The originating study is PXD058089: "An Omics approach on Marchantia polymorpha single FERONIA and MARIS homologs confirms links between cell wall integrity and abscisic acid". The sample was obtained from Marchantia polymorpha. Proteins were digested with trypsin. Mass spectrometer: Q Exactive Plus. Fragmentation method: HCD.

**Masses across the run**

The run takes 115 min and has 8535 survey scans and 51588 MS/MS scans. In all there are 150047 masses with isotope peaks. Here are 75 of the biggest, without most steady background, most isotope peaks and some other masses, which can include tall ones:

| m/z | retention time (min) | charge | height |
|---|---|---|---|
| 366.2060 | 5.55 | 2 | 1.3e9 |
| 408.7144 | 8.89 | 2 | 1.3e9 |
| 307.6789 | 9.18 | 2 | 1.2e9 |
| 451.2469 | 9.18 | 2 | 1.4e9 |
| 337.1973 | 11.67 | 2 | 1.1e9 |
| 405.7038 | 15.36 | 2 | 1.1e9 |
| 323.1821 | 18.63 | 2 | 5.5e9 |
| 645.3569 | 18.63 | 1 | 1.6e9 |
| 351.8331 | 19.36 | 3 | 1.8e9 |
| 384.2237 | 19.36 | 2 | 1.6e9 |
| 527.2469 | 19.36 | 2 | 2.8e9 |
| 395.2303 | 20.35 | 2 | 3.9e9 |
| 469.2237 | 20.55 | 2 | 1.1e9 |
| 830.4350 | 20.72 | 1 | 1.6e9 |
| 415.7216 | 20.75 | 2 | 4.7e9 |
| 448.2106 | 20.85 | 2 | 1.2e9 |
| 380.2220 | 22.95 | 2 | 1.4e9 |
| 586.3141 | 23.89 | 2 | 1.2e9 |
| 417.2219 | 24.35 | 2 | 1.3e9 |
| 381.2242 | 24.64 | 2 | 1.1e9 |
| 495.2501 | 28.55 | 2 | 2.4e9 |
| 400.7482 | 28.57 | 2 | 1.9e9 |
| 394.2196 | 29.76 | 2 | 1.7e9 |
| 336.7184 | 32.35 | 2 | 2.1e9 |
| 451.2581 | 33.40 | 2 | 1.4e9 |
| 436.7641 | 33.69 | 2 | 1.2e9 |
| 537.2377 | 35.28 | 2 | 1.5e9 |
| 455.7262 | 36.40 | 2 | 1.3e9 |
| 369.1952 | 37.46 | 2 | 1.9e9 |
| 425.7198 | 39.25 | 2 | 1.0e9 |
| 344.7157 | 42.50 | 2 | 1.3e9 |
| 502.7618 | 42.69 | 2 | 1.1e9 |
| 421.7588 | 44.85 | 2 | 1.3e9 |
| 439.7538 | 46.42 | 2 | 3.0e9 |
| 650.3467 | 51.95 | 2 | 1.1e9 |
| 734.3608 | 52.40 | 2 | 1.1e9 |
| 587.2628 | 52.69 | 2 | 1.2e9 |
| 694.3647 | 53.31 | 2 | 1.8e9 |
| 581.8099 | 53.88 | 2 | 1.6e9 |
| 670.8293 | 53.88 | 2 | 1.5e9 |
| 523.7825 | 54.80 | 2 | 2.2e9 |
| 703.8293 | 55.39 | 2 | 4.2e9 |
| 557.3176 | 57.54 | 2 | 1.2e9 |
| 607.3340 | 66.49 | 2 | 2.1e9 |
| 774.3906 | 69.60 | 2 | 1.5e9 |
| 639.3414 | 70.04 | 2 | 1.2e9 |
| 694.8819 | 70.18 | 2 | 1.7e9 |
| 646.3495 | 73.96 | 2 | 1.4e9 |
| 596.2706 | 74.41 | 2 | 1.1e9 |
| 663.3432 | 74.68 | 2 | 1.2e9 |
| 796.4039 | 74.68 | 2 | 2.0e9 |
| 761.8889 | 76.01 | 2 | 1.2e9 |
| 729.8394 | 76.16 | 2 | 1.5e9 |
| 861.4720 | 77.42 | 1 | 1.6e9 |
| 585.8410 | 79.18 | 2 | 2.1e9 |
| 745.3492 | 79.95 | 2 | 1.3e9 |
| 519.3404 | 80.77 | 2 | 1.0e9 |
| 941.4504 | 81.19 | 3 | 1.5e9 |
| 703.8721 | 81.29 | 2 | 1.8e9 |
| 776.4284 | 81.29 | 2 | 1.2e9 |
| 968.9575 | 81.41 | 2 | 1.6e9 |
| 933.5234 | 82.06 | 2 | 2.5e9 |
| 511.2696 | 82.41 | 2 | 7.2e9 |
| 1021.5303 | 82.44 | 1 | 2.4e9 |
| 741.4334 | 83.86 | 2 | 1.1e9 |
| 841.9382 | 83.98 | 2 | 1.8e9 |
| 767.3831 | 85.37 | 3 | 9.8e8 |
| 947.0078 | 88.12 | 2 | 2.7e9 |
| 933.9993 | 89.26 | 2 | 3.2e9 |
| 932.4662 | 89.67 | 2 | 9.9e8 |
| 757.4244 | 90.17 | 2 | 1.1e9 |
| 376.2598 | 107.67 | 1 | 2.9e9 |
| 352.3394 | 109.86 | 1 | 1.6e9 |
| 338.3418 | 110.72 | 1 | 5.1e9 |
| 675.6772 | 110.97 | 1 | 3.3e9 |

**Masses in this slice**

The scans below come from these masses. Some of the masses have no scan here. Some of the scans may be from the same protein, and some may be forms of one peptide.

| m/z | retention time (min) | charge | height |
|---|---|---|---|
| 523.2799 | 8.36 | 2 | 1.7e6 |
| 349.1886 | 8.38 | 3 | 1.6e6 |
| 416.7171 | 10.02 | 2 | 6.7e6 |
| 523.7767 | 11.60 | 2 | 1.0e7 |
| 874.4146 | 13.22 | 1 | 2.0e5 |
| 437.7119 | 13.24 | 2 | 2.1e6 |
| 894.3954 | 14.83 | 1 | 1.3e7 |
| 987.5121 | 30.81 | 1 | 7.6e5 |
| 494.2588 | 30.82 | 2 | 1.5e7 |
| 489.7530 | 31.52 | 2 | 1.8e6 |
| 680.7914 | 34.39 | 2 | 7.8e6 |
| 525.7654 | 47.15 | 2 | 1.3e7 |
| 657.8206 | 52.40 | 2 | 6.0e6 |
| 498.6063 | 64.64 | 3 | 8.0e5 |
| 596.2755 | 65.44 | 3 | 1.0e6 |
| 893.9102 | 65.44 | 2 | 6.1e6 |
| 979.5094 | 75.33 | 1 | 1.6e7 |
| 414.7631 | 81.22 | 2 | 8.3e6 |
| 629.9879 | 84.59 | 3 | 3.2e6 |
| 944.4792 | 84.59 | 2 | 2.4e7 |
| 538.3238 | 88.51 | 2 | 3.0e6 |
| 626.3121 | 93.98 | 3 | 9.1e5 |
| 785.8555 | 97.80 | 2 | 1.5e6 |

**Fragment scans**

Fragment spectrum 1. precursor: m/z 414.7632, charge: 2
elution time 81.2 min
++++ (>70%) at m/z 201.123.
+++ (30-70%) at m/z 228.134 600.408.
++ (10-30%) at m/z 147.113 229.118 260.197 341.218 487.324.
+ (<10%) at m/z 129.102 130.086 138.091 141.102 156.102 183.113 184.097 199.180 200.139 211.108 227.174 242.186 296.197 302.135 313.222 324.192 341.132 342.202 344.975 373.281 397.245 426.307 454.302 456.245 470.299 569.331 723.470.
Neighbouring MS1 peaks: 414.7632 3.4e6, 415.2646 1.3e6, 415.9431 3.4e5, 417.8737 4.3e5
Matched peaks:
147.113 → y1
260.197 → y2
373.281 → y3
487.324 → y4
600.408 → y5
229.118 → b2
342.202 → b3
456.245 → b4
569.331 → b5
129.102 → y1-H2O
130.086 → y1-NH3
242.186 → y2-H2O
470.299 → y4-NH3
211.108 → b2-H2O
324.192 → b3-H2O
201.123 → a2
199.180 → LL-CO internal
200.139 → LN-CO internal
227.174 → LL internal
228.134 → LN internal
341.218 → LLN internal
454.302 → LLNI internal
Likeliest peptide: DLLNIIK, tentative; else DLLNLIK, speculative
Mass alone cannot separate the I and L versions.
From: SM/Sec1-family protein (AXG93_4831s1540, A0A176WAF1)

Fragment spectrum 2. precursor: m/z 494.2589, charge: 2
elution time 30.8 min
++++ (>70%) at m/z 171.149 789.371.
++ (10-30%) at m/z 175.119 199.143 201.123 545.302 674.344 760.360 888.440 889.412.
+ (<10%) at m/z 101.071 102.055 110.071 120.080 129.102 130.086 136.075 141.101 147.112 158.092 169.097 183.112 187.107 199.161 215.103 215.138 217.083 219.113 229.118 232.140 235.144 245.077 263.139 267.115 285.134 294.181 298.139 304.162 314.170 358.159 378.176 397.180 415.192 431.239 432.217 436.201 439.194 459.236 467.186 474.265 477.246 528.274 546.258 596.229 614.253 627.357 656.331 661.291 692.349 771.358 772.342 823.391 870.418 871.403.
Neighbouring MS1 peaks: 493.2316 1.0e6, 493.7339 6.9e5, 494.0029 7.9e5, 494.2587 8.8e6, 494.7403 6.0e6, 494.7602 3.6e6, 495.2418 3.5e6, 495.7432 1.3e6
Matched peaks:
175.119 → y1
304.162 → y2
432.217 → y3
545.302 → y4
674.344 → y5
789.371 → y6
888.440 → y7
199.143 → b2
314.170 → b3
158.092 → y1-NH3
415.192 → y3-NH3
528.274 → y4-NH3
656.331 → y5-H2O
771.358 → y6-H2O
772.342 → y6-NH3
171.149 → a2
187.107 → VD-CO internal
215.103 → VD internal
217.083 → DE-CO internal
245.077 → DE internal
358.159 → DEL internal
101.071 → imm(Q)
102.055 → imm(E)
Likeliest peptide: VVDELQER, firm
From: Amine oxidase domain-containing protein (Mp_7g04870, A0AAF6BW84)

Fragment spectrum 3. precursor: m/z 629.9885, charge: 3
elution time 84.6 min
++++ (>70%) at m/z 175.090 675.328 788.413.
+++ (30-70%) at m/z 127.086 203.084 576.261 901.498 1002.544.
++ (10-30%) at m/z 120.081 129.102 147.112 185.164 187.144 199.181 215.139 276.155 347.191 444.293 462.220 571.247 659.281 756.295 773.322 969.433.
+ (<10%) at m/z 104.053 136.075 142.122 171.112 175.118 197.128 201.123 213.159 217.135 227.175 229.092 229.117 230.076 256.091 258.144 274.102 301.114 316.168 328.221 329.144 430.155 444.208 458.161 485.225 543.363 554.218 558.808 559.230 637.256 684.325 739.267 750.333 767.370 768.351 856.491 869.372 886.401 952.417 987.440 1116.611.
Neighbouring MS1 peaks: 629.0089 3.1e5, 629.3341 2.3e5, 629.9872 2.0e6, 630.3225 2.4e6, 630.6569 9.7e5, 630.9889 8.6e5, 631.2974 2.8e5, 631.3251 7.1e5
Matched peaks:
147.112 → y1
276.155 → y2
347.191 → y3
462.220 → y4
576.261 → y5
675.328 → y6
788.413 → y7
901.498 → y8
1002.544 → y9
203.084 → b2
316.168 → b3
659.281 → b6
773.322 → b7
886.401 → b8
129.102 → y1-H2O
258.144 → y2-H2O
444.208 → y4-H2O
559.230 → y5-NH3
756.295 → b7-NH3
869.372 → b8-NH3
175.090 → a2
185.164 → LV-CO internal
187.144 → LT-CO internal
197.128 → LT-H2O internal
199.181 → IL-CO internal
201.123 → ID-CO internal
213.159 → LV internal
215.139 → LT internal
227.175 → IL internal
229.092 → NN internal
229.117 → ID internal
230.076 → DN internal
301.114 → NDA internal
328.221 → LTI internal
329.144 → VND internal
430.155 → NDAE internal
458.161 → DNNN internal
104.053 → imm(M)
Likeliest peptide: AMIDNNNLTILVNDAEK, firm
From: ATP synthase epsilon chain, chloroplastic (atpE, P06285)

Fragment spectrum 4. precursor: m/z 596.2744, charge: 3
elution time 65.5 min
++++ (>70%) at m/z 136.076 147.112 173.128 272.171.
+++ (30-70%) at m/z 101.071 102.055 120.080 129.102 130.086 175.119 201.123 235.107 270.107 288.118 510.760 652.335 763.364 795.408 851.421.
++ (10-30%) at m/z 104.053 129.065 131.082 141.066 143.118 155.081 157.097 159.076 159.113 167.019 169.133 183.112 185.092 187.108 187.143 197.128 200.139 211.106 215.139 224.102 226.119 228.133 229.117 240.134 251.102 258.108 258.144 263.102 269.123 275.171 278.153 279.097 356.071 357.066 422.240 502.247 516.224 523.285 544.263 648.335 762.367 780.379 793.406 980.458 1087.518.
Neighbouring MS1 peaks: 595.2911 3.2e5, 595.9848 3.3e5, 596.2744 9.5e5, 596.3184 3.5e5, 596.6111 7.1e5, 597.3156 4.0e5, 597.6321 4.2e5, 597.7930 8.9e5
Matched peaks:
147.112 → y1
275.171 → y2
422.240 → y3
523.285 → y4
652.335 → y5
780.379 → y6
851.421 → y7
980.458 → y8
159.076 → b2
288.118 → b3
516.224 → b5
129.102 → y1-H2O
130.086 → y1-NH3
258.144 → y2-NH3
762.367 → y6-H2O
763.364 → y6-NH3
141.066 → b2-H2O
270.107 → b3-H2O
131.082 → a2
101.071 → imm(Q)
102.055 → imm(E)
120.080 → imm(F)
136.076 → imm(Y)
Likeliest peptide: ASEIDYQEAQETFQK, firm
From: ATP synthase epsilon chain, chloroplastic (atpE, P06285)

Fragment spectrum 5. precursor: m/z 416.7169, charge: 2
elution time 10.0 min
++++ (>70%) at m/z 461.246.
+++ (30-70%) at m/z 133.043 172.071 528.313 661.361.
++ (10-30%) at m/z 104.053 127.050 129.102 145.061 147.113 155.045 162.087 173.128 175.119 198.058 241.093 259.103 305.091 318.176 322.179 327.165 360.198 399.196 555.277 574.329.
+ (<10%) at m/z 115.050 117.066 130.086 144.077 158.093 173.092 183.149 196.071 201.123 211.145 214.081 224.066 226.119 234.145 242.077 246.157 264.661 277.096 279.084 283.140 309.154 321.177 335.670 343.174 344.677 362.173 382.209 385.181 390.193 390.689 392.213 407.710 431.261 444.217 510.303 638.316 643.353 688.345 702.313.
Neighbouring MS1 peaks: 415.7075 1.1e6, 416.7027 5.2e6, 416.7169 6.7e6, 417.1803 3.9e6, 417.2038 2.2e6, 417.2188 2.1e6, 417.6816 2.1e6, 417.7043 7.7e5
Matched peaks:
175.119 → y1
246.157 → y2
360.198 → y3
461.246 → y4
574.329 → y5
661.361 → y6
172.071 → b2
259.103 → b3
158.093 → y1-NH3
343.174 → y3-NH3
444.217 → y4-NH3
643.353 → y6-H2O
322.179 → y6-H2O^2
155.045 → b2-NH3
241.093 → b3-H2O
242.077 → b3-NH3
144.077 → a2
407.710 → precursor-H2O^2
173.128 → SL-CO internal
201.123 → SL internal
Likeliest peptide: GNSLTNAR, firm
From: Amine oxidase domain-containing protein (Mp_7g04870, A0AAF6BW84)
Likely also present: SGC[Carbamidomethyl]PLGNK, charge 2, m/z 416.70; its peaks: b2 145.061, y1 147.113, b3 305.091, y3 318.176, y4 431.261, y5 528.313, y6 688.345

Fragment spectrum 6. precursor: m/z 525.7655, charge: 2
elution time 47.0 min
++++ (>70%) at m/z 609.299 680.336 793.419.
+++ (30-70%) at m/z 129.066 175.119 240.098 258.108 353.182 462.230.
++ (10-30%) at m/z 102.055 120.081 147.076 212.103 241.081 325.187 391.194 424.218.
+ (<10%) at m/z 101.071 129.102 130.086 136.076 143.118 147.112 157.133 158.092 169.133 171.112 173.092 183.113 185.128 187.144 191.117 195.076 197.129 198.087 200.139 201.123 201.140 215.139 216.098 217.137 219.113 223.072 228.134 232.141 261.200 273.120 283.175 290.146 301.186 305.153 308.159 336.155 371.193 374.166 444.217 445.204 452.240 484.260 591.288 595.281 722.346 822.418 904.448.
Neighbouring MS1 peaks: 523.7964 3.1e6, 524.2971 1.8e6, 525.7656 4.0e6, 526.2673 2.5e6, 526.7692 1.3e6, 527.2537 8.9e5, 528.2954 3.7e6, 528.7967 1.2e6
Matched peaks:
175.119 → y1
290.146 → y2
391.194 → y3
462.230 → y4
609.299 → y5
305.153 → y5^2
680.336 → y6
793.419 → y7
258.108 → b2
371.193 → b3
158.092 → y1-NH3
273.120 → y2-NH3
374.166 → y3-NH3
444.217 → y4-H2O
445.204 → y4-NH3
591.288 → y5-H2O
904.448 → y8-NH3
452.240 → y8-H2O^2
240.098 → b2-H2O
241.081 → b2-NH3
353.182 → b3-H2O
424.218 → b4-H2O
102.055 → a1
157.133 → LA-CO internal
173.092 → AT internal
185.128 → LA internal
191.117 → AF-CO internal
219.113 → AF internal
101.071 → imm(Q)
120.081 → imm(F)
Likeliest peptide: EQLAFATDR, firm
From: Amine oxidase domain-containing protein (Mp_7g04870, A0AAF6BW84)

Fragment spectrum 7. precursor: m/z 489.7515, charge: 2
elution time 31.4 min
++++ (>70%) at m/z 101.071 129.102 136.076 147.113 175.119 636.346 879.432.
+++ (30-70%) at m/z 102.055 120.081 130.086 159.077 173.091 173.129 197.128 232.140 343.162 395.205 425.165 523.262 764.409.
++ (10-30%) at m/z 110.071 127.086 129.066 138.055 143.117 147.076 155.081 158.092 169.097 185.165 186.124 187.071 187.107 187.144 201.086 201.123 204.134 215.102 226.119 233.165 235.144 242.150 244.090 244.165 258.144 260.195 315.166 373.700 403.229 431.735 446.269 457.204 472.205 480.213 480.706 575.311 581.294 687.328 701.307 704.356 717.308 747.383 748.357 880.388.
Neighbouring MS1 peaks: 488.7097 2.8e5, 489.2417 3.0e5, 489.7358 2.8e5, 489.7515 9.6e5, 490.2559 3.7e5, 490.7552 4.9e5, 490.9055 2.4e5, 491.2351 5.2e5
Matched peaks:
175.119 → y1
232.140 → y2
395.205 → y3
523.262 → y4
636.346 → y5
764.409 → y6
879.432 → y7
215.102 → b2
343.162 → b3
158.092 → y1-NH3
747.383 → y6-NH3
187.107 → a2
315.166 → a3
101.071 → imm(Q)
136.076 → imm(Y)
Likeliest peptide: VDQLQYGR, firm
From: F-box domain-containing protein (Mp_7g11670, A0AAF6BYI1)

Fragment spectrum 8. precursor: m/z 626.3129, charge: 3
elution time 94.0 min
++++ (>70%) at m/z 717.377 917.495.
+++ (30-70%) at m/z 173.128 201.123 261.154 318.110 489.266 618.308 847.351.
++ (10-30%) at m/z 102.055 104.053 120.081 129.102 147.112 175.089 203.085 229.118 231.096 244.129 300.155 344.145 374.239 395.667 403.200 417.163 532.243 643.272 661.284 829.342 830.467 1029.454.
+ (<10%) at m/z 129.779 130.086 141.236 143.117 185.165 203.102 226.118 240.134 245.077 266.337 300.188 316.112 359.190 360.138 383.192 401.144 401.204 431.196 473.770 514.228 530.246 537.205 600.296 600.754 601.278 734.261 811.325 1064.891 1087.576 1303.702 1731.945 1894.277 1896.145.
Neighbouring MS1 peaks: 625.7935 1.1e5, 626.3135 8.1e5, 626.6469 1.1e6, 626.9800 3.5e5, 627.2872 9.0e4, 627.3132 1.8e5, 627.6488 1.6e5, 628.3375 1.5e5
Matched peaks:
147.112 → y1
261.154 → y2
374.239 → y3
489.266 → y4
618.308 → y5
717.377 → y6
359.190 → y6^2
830.467 → y7
917.495 → y8
203.085 → b2
318.110 → b3
431.196 → b4
532.243 → b5
661.284 → b6
847.351 → b8
129.102 → y1-H2O
130.086 → y1-NH3
244.129 → y2-NH3
600.296 → y5-H2O
601.278 → y5-NH3
514.228 → b5-H2O
643.272 → b6-H2O
829.342 → b8-H2O
1029.454 → b10-H2O
175.089 → a2
403.200 → a4
173.128 → IS-CO internal
201.123 → IS internal
203.102 → TE-CO internal
229.118 → DI internal
231.096 → TE internal
245.077 → ED internal
300.155 → ADI internal
316.112 → EEG internal
344.145 → VED internal
360.138 → TEE internal
401.204 → ADIT internal
417.163 → TEEG internal
102.055 → imm(E)
104.053 → imm(M)
Likeliest peptide: MADITEEGISLVEDLNK, firm
From: SM/Sec1-family protein (AXG93_4831s1540, A0A176WAF1)

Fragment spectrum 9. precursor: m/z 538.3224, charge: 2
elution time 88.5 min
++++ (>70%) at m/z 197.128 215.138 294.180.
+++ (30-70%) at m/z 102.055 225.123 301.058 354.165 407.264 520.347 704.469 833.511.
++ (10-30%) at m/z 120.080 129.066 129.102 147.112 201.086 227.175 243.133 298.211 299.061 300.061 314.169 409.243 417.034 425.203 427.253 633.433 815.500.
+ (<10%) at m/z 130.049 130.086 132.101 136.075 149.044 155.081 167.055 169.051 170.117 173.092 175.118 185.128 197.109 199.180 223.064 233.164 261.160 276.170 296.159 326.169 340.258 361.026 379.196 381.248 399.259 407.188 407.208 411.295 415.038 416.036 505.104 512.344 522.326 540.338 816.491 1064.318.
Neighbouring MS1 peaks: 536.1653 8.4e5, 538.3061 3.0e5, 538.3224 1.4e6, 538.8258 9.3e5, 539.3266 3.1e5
Matched peaks:
147.112 → y1
294.180 → y2
407.264 → y3
520.347 → y4
633.433 → y5
704.469 → y6
833.511 → y7
243.133 → b2
129.102 → y1-H2O
130.086 → y1-NH3
276.170 → y2-H2O
815.500 → y7-H2O
816.491 → y7-NH3
225.123 → b2-H2O
354.165 → b3-H2O
425.203 → b4-H2O
102.055 → a1
215.138 → a2
173.092 → EA-CO internal
185.128 → AL internal
199.180 → LL-CO internal
201.086 → EA internal
227.175 → LL internal
233.164 → IF-CO internal
261.160 → IF internal
296.159 → IEA-H2O internal
298.211 → ALL internal
314.169 → IEA internal
340.258 → LLI internal
411.295 → ALLI internal
427.253 → IEAL internal
120.080 → imm(F)
Likeliest peptide: EIEALLIFK, firm
From: a variant or close relative of ATP synthase epsilon chain, chloroplastic (atpE, P06285)

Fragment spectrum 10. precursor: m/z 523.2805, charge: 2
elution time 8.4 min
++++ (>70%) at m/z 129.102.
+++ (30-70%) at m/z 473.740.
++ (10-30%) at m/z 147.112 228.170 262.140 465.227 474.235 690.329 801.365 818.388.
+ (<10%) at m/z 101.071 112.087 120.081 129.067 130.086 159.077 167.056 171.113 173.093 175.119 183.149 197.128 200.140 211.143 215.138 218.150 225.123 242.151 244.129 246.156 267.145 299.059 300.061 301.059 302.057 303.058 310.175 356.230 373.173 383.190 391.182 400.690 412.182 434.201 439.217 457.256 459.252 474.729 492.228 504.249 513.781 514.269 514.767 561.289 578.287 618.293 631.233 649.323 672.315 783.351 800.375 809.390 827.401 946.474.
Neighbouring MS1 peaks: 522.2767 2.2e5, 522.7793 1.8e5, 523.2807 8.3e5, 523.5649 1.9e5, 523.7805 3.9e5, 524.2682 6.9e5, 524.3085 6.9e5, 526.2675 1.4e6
Matched peaks:
147.112 → y1
262.140 → y2
391.182 → y3
561.289 → y5
690.329 → y6
818.388 → y7
946.474 → y8
473.740 → y8^2
228.170 → b2
356.230 → b3
129.102 → y1-H2O
130.086 → y1-NH3
244.129 → y2-H2O
373.173 → y3-H2O
672.315 → y6-H2O
800.375 → y7-H2O
801.365 → y7-NH3
400.690 → y7-H2O^2
465.227 → y8-NH3^2
211.143 → b2-NH3
514.269 → precursor-H2O^2
514.767 → precursor-NH3^2
171.113 → GL internal
101.071 → imm(Q)
Likeliest peptide: VKQEGLEDK, firm
From: Amine oxidase domain-containing protein (Mp_7g04870, A0AAF6BW84)

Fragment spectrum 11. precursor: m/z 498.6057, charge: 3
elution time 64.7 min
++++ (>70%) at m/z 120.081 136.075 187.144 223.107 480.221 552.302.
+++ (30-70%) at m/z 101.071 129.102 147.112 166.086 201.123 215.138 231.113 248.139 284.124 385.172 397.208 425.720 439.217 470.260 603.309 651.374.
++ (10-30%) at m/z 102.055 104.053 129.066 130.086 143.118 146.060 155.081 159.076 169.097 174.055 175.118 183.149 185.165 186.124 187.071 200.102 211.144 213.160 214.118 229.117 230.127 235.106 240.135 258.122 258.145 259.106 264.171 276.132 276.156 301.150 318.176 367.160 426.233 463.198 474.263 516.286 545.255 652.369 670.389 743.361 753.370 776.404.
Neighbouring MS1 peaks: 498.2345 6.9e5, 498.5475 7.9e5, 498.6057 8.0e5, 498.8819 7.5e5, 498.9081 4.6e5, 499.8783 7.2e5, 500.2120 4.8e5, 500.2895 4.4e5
Matched peaks:
147.112 → y1
276.156 → y2
439.217 → y3
552.302 → y4
651.374 → y5
215.138 → b2
743.361 → b8
129.102 → y1-H2O
130.086 → y1-NH3
258.145 → y2-H2O
397.208 → b4-NH3
187.144 → a2
101.071 → imm(Q)
102.055 → imm(E)
136.075 → imm(Y)
Likeliest peptide: TLAQSGANVVLYEK with an M+1 precursor, firm
From: Amine oxidase domain-containing protein (Mp_7g04870, A0AAF6BW84)

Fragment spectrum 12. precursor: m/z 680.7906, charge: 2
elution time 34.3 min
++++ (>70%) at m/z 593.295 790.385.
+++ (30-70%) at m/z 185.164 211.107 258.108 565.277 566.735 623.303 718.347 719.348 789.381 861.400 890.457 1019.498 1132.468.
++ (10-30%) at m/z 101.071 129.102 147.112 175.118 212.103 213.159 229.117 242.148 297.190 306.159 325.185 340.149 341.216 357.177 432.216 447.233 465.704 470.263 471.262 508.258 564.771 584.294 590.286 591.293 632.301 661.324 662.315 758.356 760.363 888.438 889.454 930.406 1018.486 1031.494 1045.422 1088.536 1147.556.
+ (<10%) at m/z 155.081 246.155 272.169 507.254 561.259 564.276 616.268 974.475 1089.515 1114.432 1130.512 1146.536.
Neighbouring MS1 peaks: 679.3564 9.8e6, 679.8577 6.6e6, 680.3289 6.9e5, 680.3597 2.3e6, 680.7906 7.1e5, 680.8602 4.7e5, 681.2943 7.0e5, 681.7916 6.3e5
Matched peaks:
147.112 → y1
447.233 → y4
584.294 → y5
758.356 → y7
930.406 → y9
465.704 → y9^2
1045.422 → y10
1132.468 → y11
566.735 → y11^2
616.268 → y12^2
229.117 → b2
129.102 → y1-H2O
211.107 → b2-H2O
Likeliest peptide: [Acetyl]-SVSDGDSSHGGWK, firm
From: SM/Sec1-family protein (AXG93_4831s1540, A0A176WAF1)
Likely also present: VIQEVAGAGSSSPR, charge 2, m/z 679.36; its peaks: y1 175.118, b2 213.159, y2 272.169, b3 341.216, y6 590.286, y7 661.324, y8 718.347, y9 789.381

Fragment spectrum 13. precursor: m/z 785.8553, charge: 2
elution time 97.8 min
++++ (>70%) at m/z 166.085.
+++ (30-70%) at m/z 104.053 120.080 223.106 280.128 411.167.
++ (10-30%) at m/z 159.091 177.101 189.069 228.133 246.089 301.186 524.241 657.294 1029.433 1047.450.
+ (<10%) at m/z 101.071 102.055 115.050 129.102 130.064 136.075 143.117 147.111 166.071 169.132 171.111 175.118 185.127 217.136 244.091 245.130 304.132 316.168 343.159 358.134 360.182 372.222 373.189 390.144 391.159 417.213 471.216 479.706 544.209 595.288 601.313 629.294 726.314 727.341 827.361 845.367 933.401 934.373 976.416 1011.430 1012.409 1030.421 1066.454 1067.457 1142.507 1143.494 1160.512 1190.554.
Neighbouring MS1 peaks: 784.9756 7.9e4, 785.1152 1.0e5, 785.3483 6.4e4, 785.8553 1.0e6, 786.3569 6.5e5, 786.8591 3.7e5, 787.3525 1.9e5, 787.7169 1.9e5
Matched peaks:
166.085 → y1
223.106 → y2
280.128 → y3
411.167 → y4
595.288 → y6
228.133 → b2
343.159 → b3
471.216 → b4
657.294 → b5
845.367 → b7
976.416 → b8
1047.450 → b9
726.314 → b6-H2O
827.361 → b7-H2O
1029.433 → b9-H2O
1030.421 → b9-NH3
115.050 → GG internal
185.127 → AL internal
189.069 → MG internal
217.136 → LM-CO internal
244.091 → DQ internal
245.130 → LM internal
246.089 → MGG internal
304.132 → TMA internal
316.168 → MAL internal
358.134 → NDQ internal
373.189 → ALMG internal
391.159 → STMA internal
417.213 → TMAL internal
544.209 → NDQW internal
101.071 → imm(Q)
104.053 → imm(M)
120.080 → imm(F)
159.091 → imm(W)
Likeliest peptide: LNDQWSTMALMGGF, firm
From: ATP synthase epsilon chain, chloroplastic (atpE, P06285)

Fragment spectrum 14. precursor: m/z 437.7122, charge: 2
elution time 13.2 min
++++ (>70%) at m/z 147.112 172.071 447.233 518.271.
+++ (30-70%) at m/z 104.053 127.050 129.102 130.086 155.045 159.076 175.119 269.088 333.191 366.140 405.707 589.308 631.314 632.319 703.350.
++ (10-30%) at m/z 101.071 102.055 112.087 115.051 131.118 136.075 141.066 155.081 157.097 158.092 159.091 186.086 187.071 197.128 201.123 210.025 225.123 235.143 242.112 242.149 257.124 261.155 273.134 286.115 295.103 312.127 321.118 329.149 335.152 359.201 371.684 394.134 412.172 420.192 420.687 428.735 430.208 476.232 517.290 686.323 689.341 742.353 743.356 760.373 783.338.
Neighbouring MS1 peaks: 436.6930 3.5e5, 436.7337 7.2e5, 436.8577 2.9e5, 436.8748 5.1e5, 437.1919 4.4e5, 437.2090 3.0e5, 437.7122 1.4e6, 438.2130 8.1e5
Matched peaks:
147.112 → y1
333.191 → y2
447.233 → y3
518.271 → y4
589.308 → y5
703.350 → y6
172.071 → b2
286.115 → b3
129.102 → y1-H2O
130.086 → y1-NH3
430.208 → y3-NH3
686.323 → y6-NH3
155.045 → b2-NH3
269.088 → b3-NH3
158.092 → NA-CO internal
186.086 → NA internal
257.124 → NAA internal
159.091 → imm(W)
Likeliest peptide: GNNAANWK, good
From: SM/Sec1-family protein (AXG93_4831s1540, A0A176WAF1)

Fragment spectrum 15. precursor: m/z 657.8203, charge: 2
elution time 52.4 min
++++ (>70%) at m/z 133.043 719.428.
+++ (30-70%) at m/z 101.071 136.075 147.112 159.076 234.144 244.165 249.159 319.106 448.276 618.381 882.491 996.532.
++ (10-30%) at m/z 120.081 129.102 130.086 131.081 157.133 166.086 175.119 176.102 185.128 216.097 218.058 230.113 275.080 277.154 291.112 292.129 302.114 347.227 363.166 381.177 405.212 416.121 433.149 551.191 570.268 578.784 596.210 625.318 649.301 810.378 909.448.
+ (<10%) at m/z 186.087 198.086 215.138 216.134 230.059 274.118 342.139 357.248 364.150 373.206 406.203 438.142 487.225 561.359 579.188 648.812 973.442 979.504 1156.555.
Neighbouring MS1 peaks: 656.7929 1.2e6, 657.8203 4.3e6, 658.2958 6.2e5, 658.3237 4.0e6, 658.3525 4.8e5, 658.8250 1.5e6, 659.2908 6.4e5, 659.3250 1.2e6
Matched peaks:
147.112 → y1
234.144 → y2
347.227 → y3
448.276 → y4
561.359 → y5
618.381 → y6
719.428 → y7
882.491 → y8
996.532 → y9
1156.555 → y10
578.784 → y10^2
159.076 → b2
319.106 → b3
433.149 → b4
596.210 → b5
129.102 → y1-H2O
130.086 → y1-NH3
216.134 → y2-H2O
979.504 → y9-NH3
570.268 → y10-NH3^2
416.121 → b4-NH3
579.188 → b5-NH3
131.081 → a2
291.112 → a3
648.812 → precursor-H2O^2
649.301 → precursor-NH3^2
215.138 → IT internal
218.058 → GC[Carbamidomethyl] internal
275.080 → C[Carbamidomethyl]N internal
373.206 → TGIT internal
438.142 → C[Carbamidomethyl]NY internal
133.043 → imm(C(cam))
136.075 → imm(Y)
Likeliest peptide: TGC[Carbamidomethyl]NYTGITLSK, firm
From: Amine oxidase domain-containing protein (Mp_7g04870, A0AAF6BW84)

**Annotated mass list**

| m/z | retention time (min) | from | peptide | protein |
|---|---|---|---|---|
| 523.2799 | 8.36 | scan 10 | VKQEGLEDK | Amine oxidase domain-containing protein (A0AAF6BW84) |
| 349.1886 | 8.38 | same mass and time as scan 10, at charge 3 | VKQEGLEDK | Amine oxidase domain-containing protein (A0AAF6BW84) |
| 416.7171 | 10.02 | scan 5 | GNSLTNAR | Amine oxidase domain-containing protein (A0AAF6BW84) |
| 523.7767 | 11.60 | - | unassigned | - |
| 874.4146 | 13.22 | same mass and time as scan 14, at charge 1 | GNNAANWK | SM/Sec1-family protein (A0A176WAF1) |
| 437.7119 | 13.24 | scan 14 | GNNAANWK | SM/Sec1-family protein (A0A176WAF1) |
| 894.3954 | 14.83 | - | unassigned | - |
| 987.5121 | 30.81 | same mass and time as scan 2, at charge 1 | VVDELQER | Amine oxidase domain-containing protein (A0AAF6BW84) |
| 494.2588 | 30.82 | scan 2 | VVDELQER | Amine oxidase domain-containing protein (A0AAF6BW84) |
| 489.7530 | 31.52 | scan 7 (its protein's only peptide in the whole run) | VDQLQYGR | F-box domain-containing protein (A0AAF6BYI1) (rests on one peptide) |
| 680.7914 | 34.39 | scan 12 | [Acetyl]-SVSDGDSSHGGWK | SM/Sec1-family protein (A0A176WAF1) |
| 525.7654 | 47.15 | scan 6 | EQLAFATDR | Amine oxidase domain-containing protein (A0AAF6BW84) |
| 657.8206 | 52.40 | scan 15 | TGC[Carbamidomethyl]NYTGITLSK | Amine oxidase domain-containing protein (A0AAF6BW84) |
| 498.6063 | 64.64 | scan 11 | TLAQSGANVVLYEK with an M+1 precursor | Amine oxidase domain-containing protein (A0AAF6BW84) |
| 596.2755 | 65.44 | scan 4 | ASEIDYQEAQETFQK | atpE |
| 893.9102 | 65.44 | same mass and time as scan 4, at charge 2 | ASEIDYQEAQETFQK | atpE |
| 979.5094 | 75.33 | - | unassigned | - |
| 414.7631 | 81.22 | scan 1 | DLLNIIK (I or L uncertain) | SM/Sec1-family protein (A0A176WAF1) |
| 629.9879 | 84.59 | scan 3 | AMIDNNNLTILVNDAEK | atpE |
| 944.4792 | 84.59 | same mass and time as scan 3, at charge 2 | AMIDNNNLTILVNDAEK | atpE |
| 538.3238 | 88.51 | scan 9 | EIEALLIFK | a variant or close relative of atpE |
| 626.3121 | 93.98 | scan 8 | MADITEEGISLVEDLNK | SM/Sec1-family protein (A0A176WAF1) |
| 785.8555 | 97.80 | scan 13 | LNDQWSTMALMGGF | atpE |

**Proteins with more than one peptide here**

- Scans 1, 8, 12 and 14: 4 peptides of SM/Sec1-family protein (AXG93_4831s1540, A0A176WAF1). These scans cover residues 2-14, 34-41, 59-75 and 124-130 of its 663 residues.
- Scans 2, 5, 6, 10, 11 and 15: 6 peptides of Amine oxidase domain-containing protein (Mp_7g04870, A0AAF6BW84). These scans cover residues 26-39, 229-236, 575-582 and 659-688 of its 889 residues.
- Scans 3, 4, 9 and 13: 4 peptides of ATP synthase epsilon chain, chloroplastic (atpE, P06285) or of its close relatives.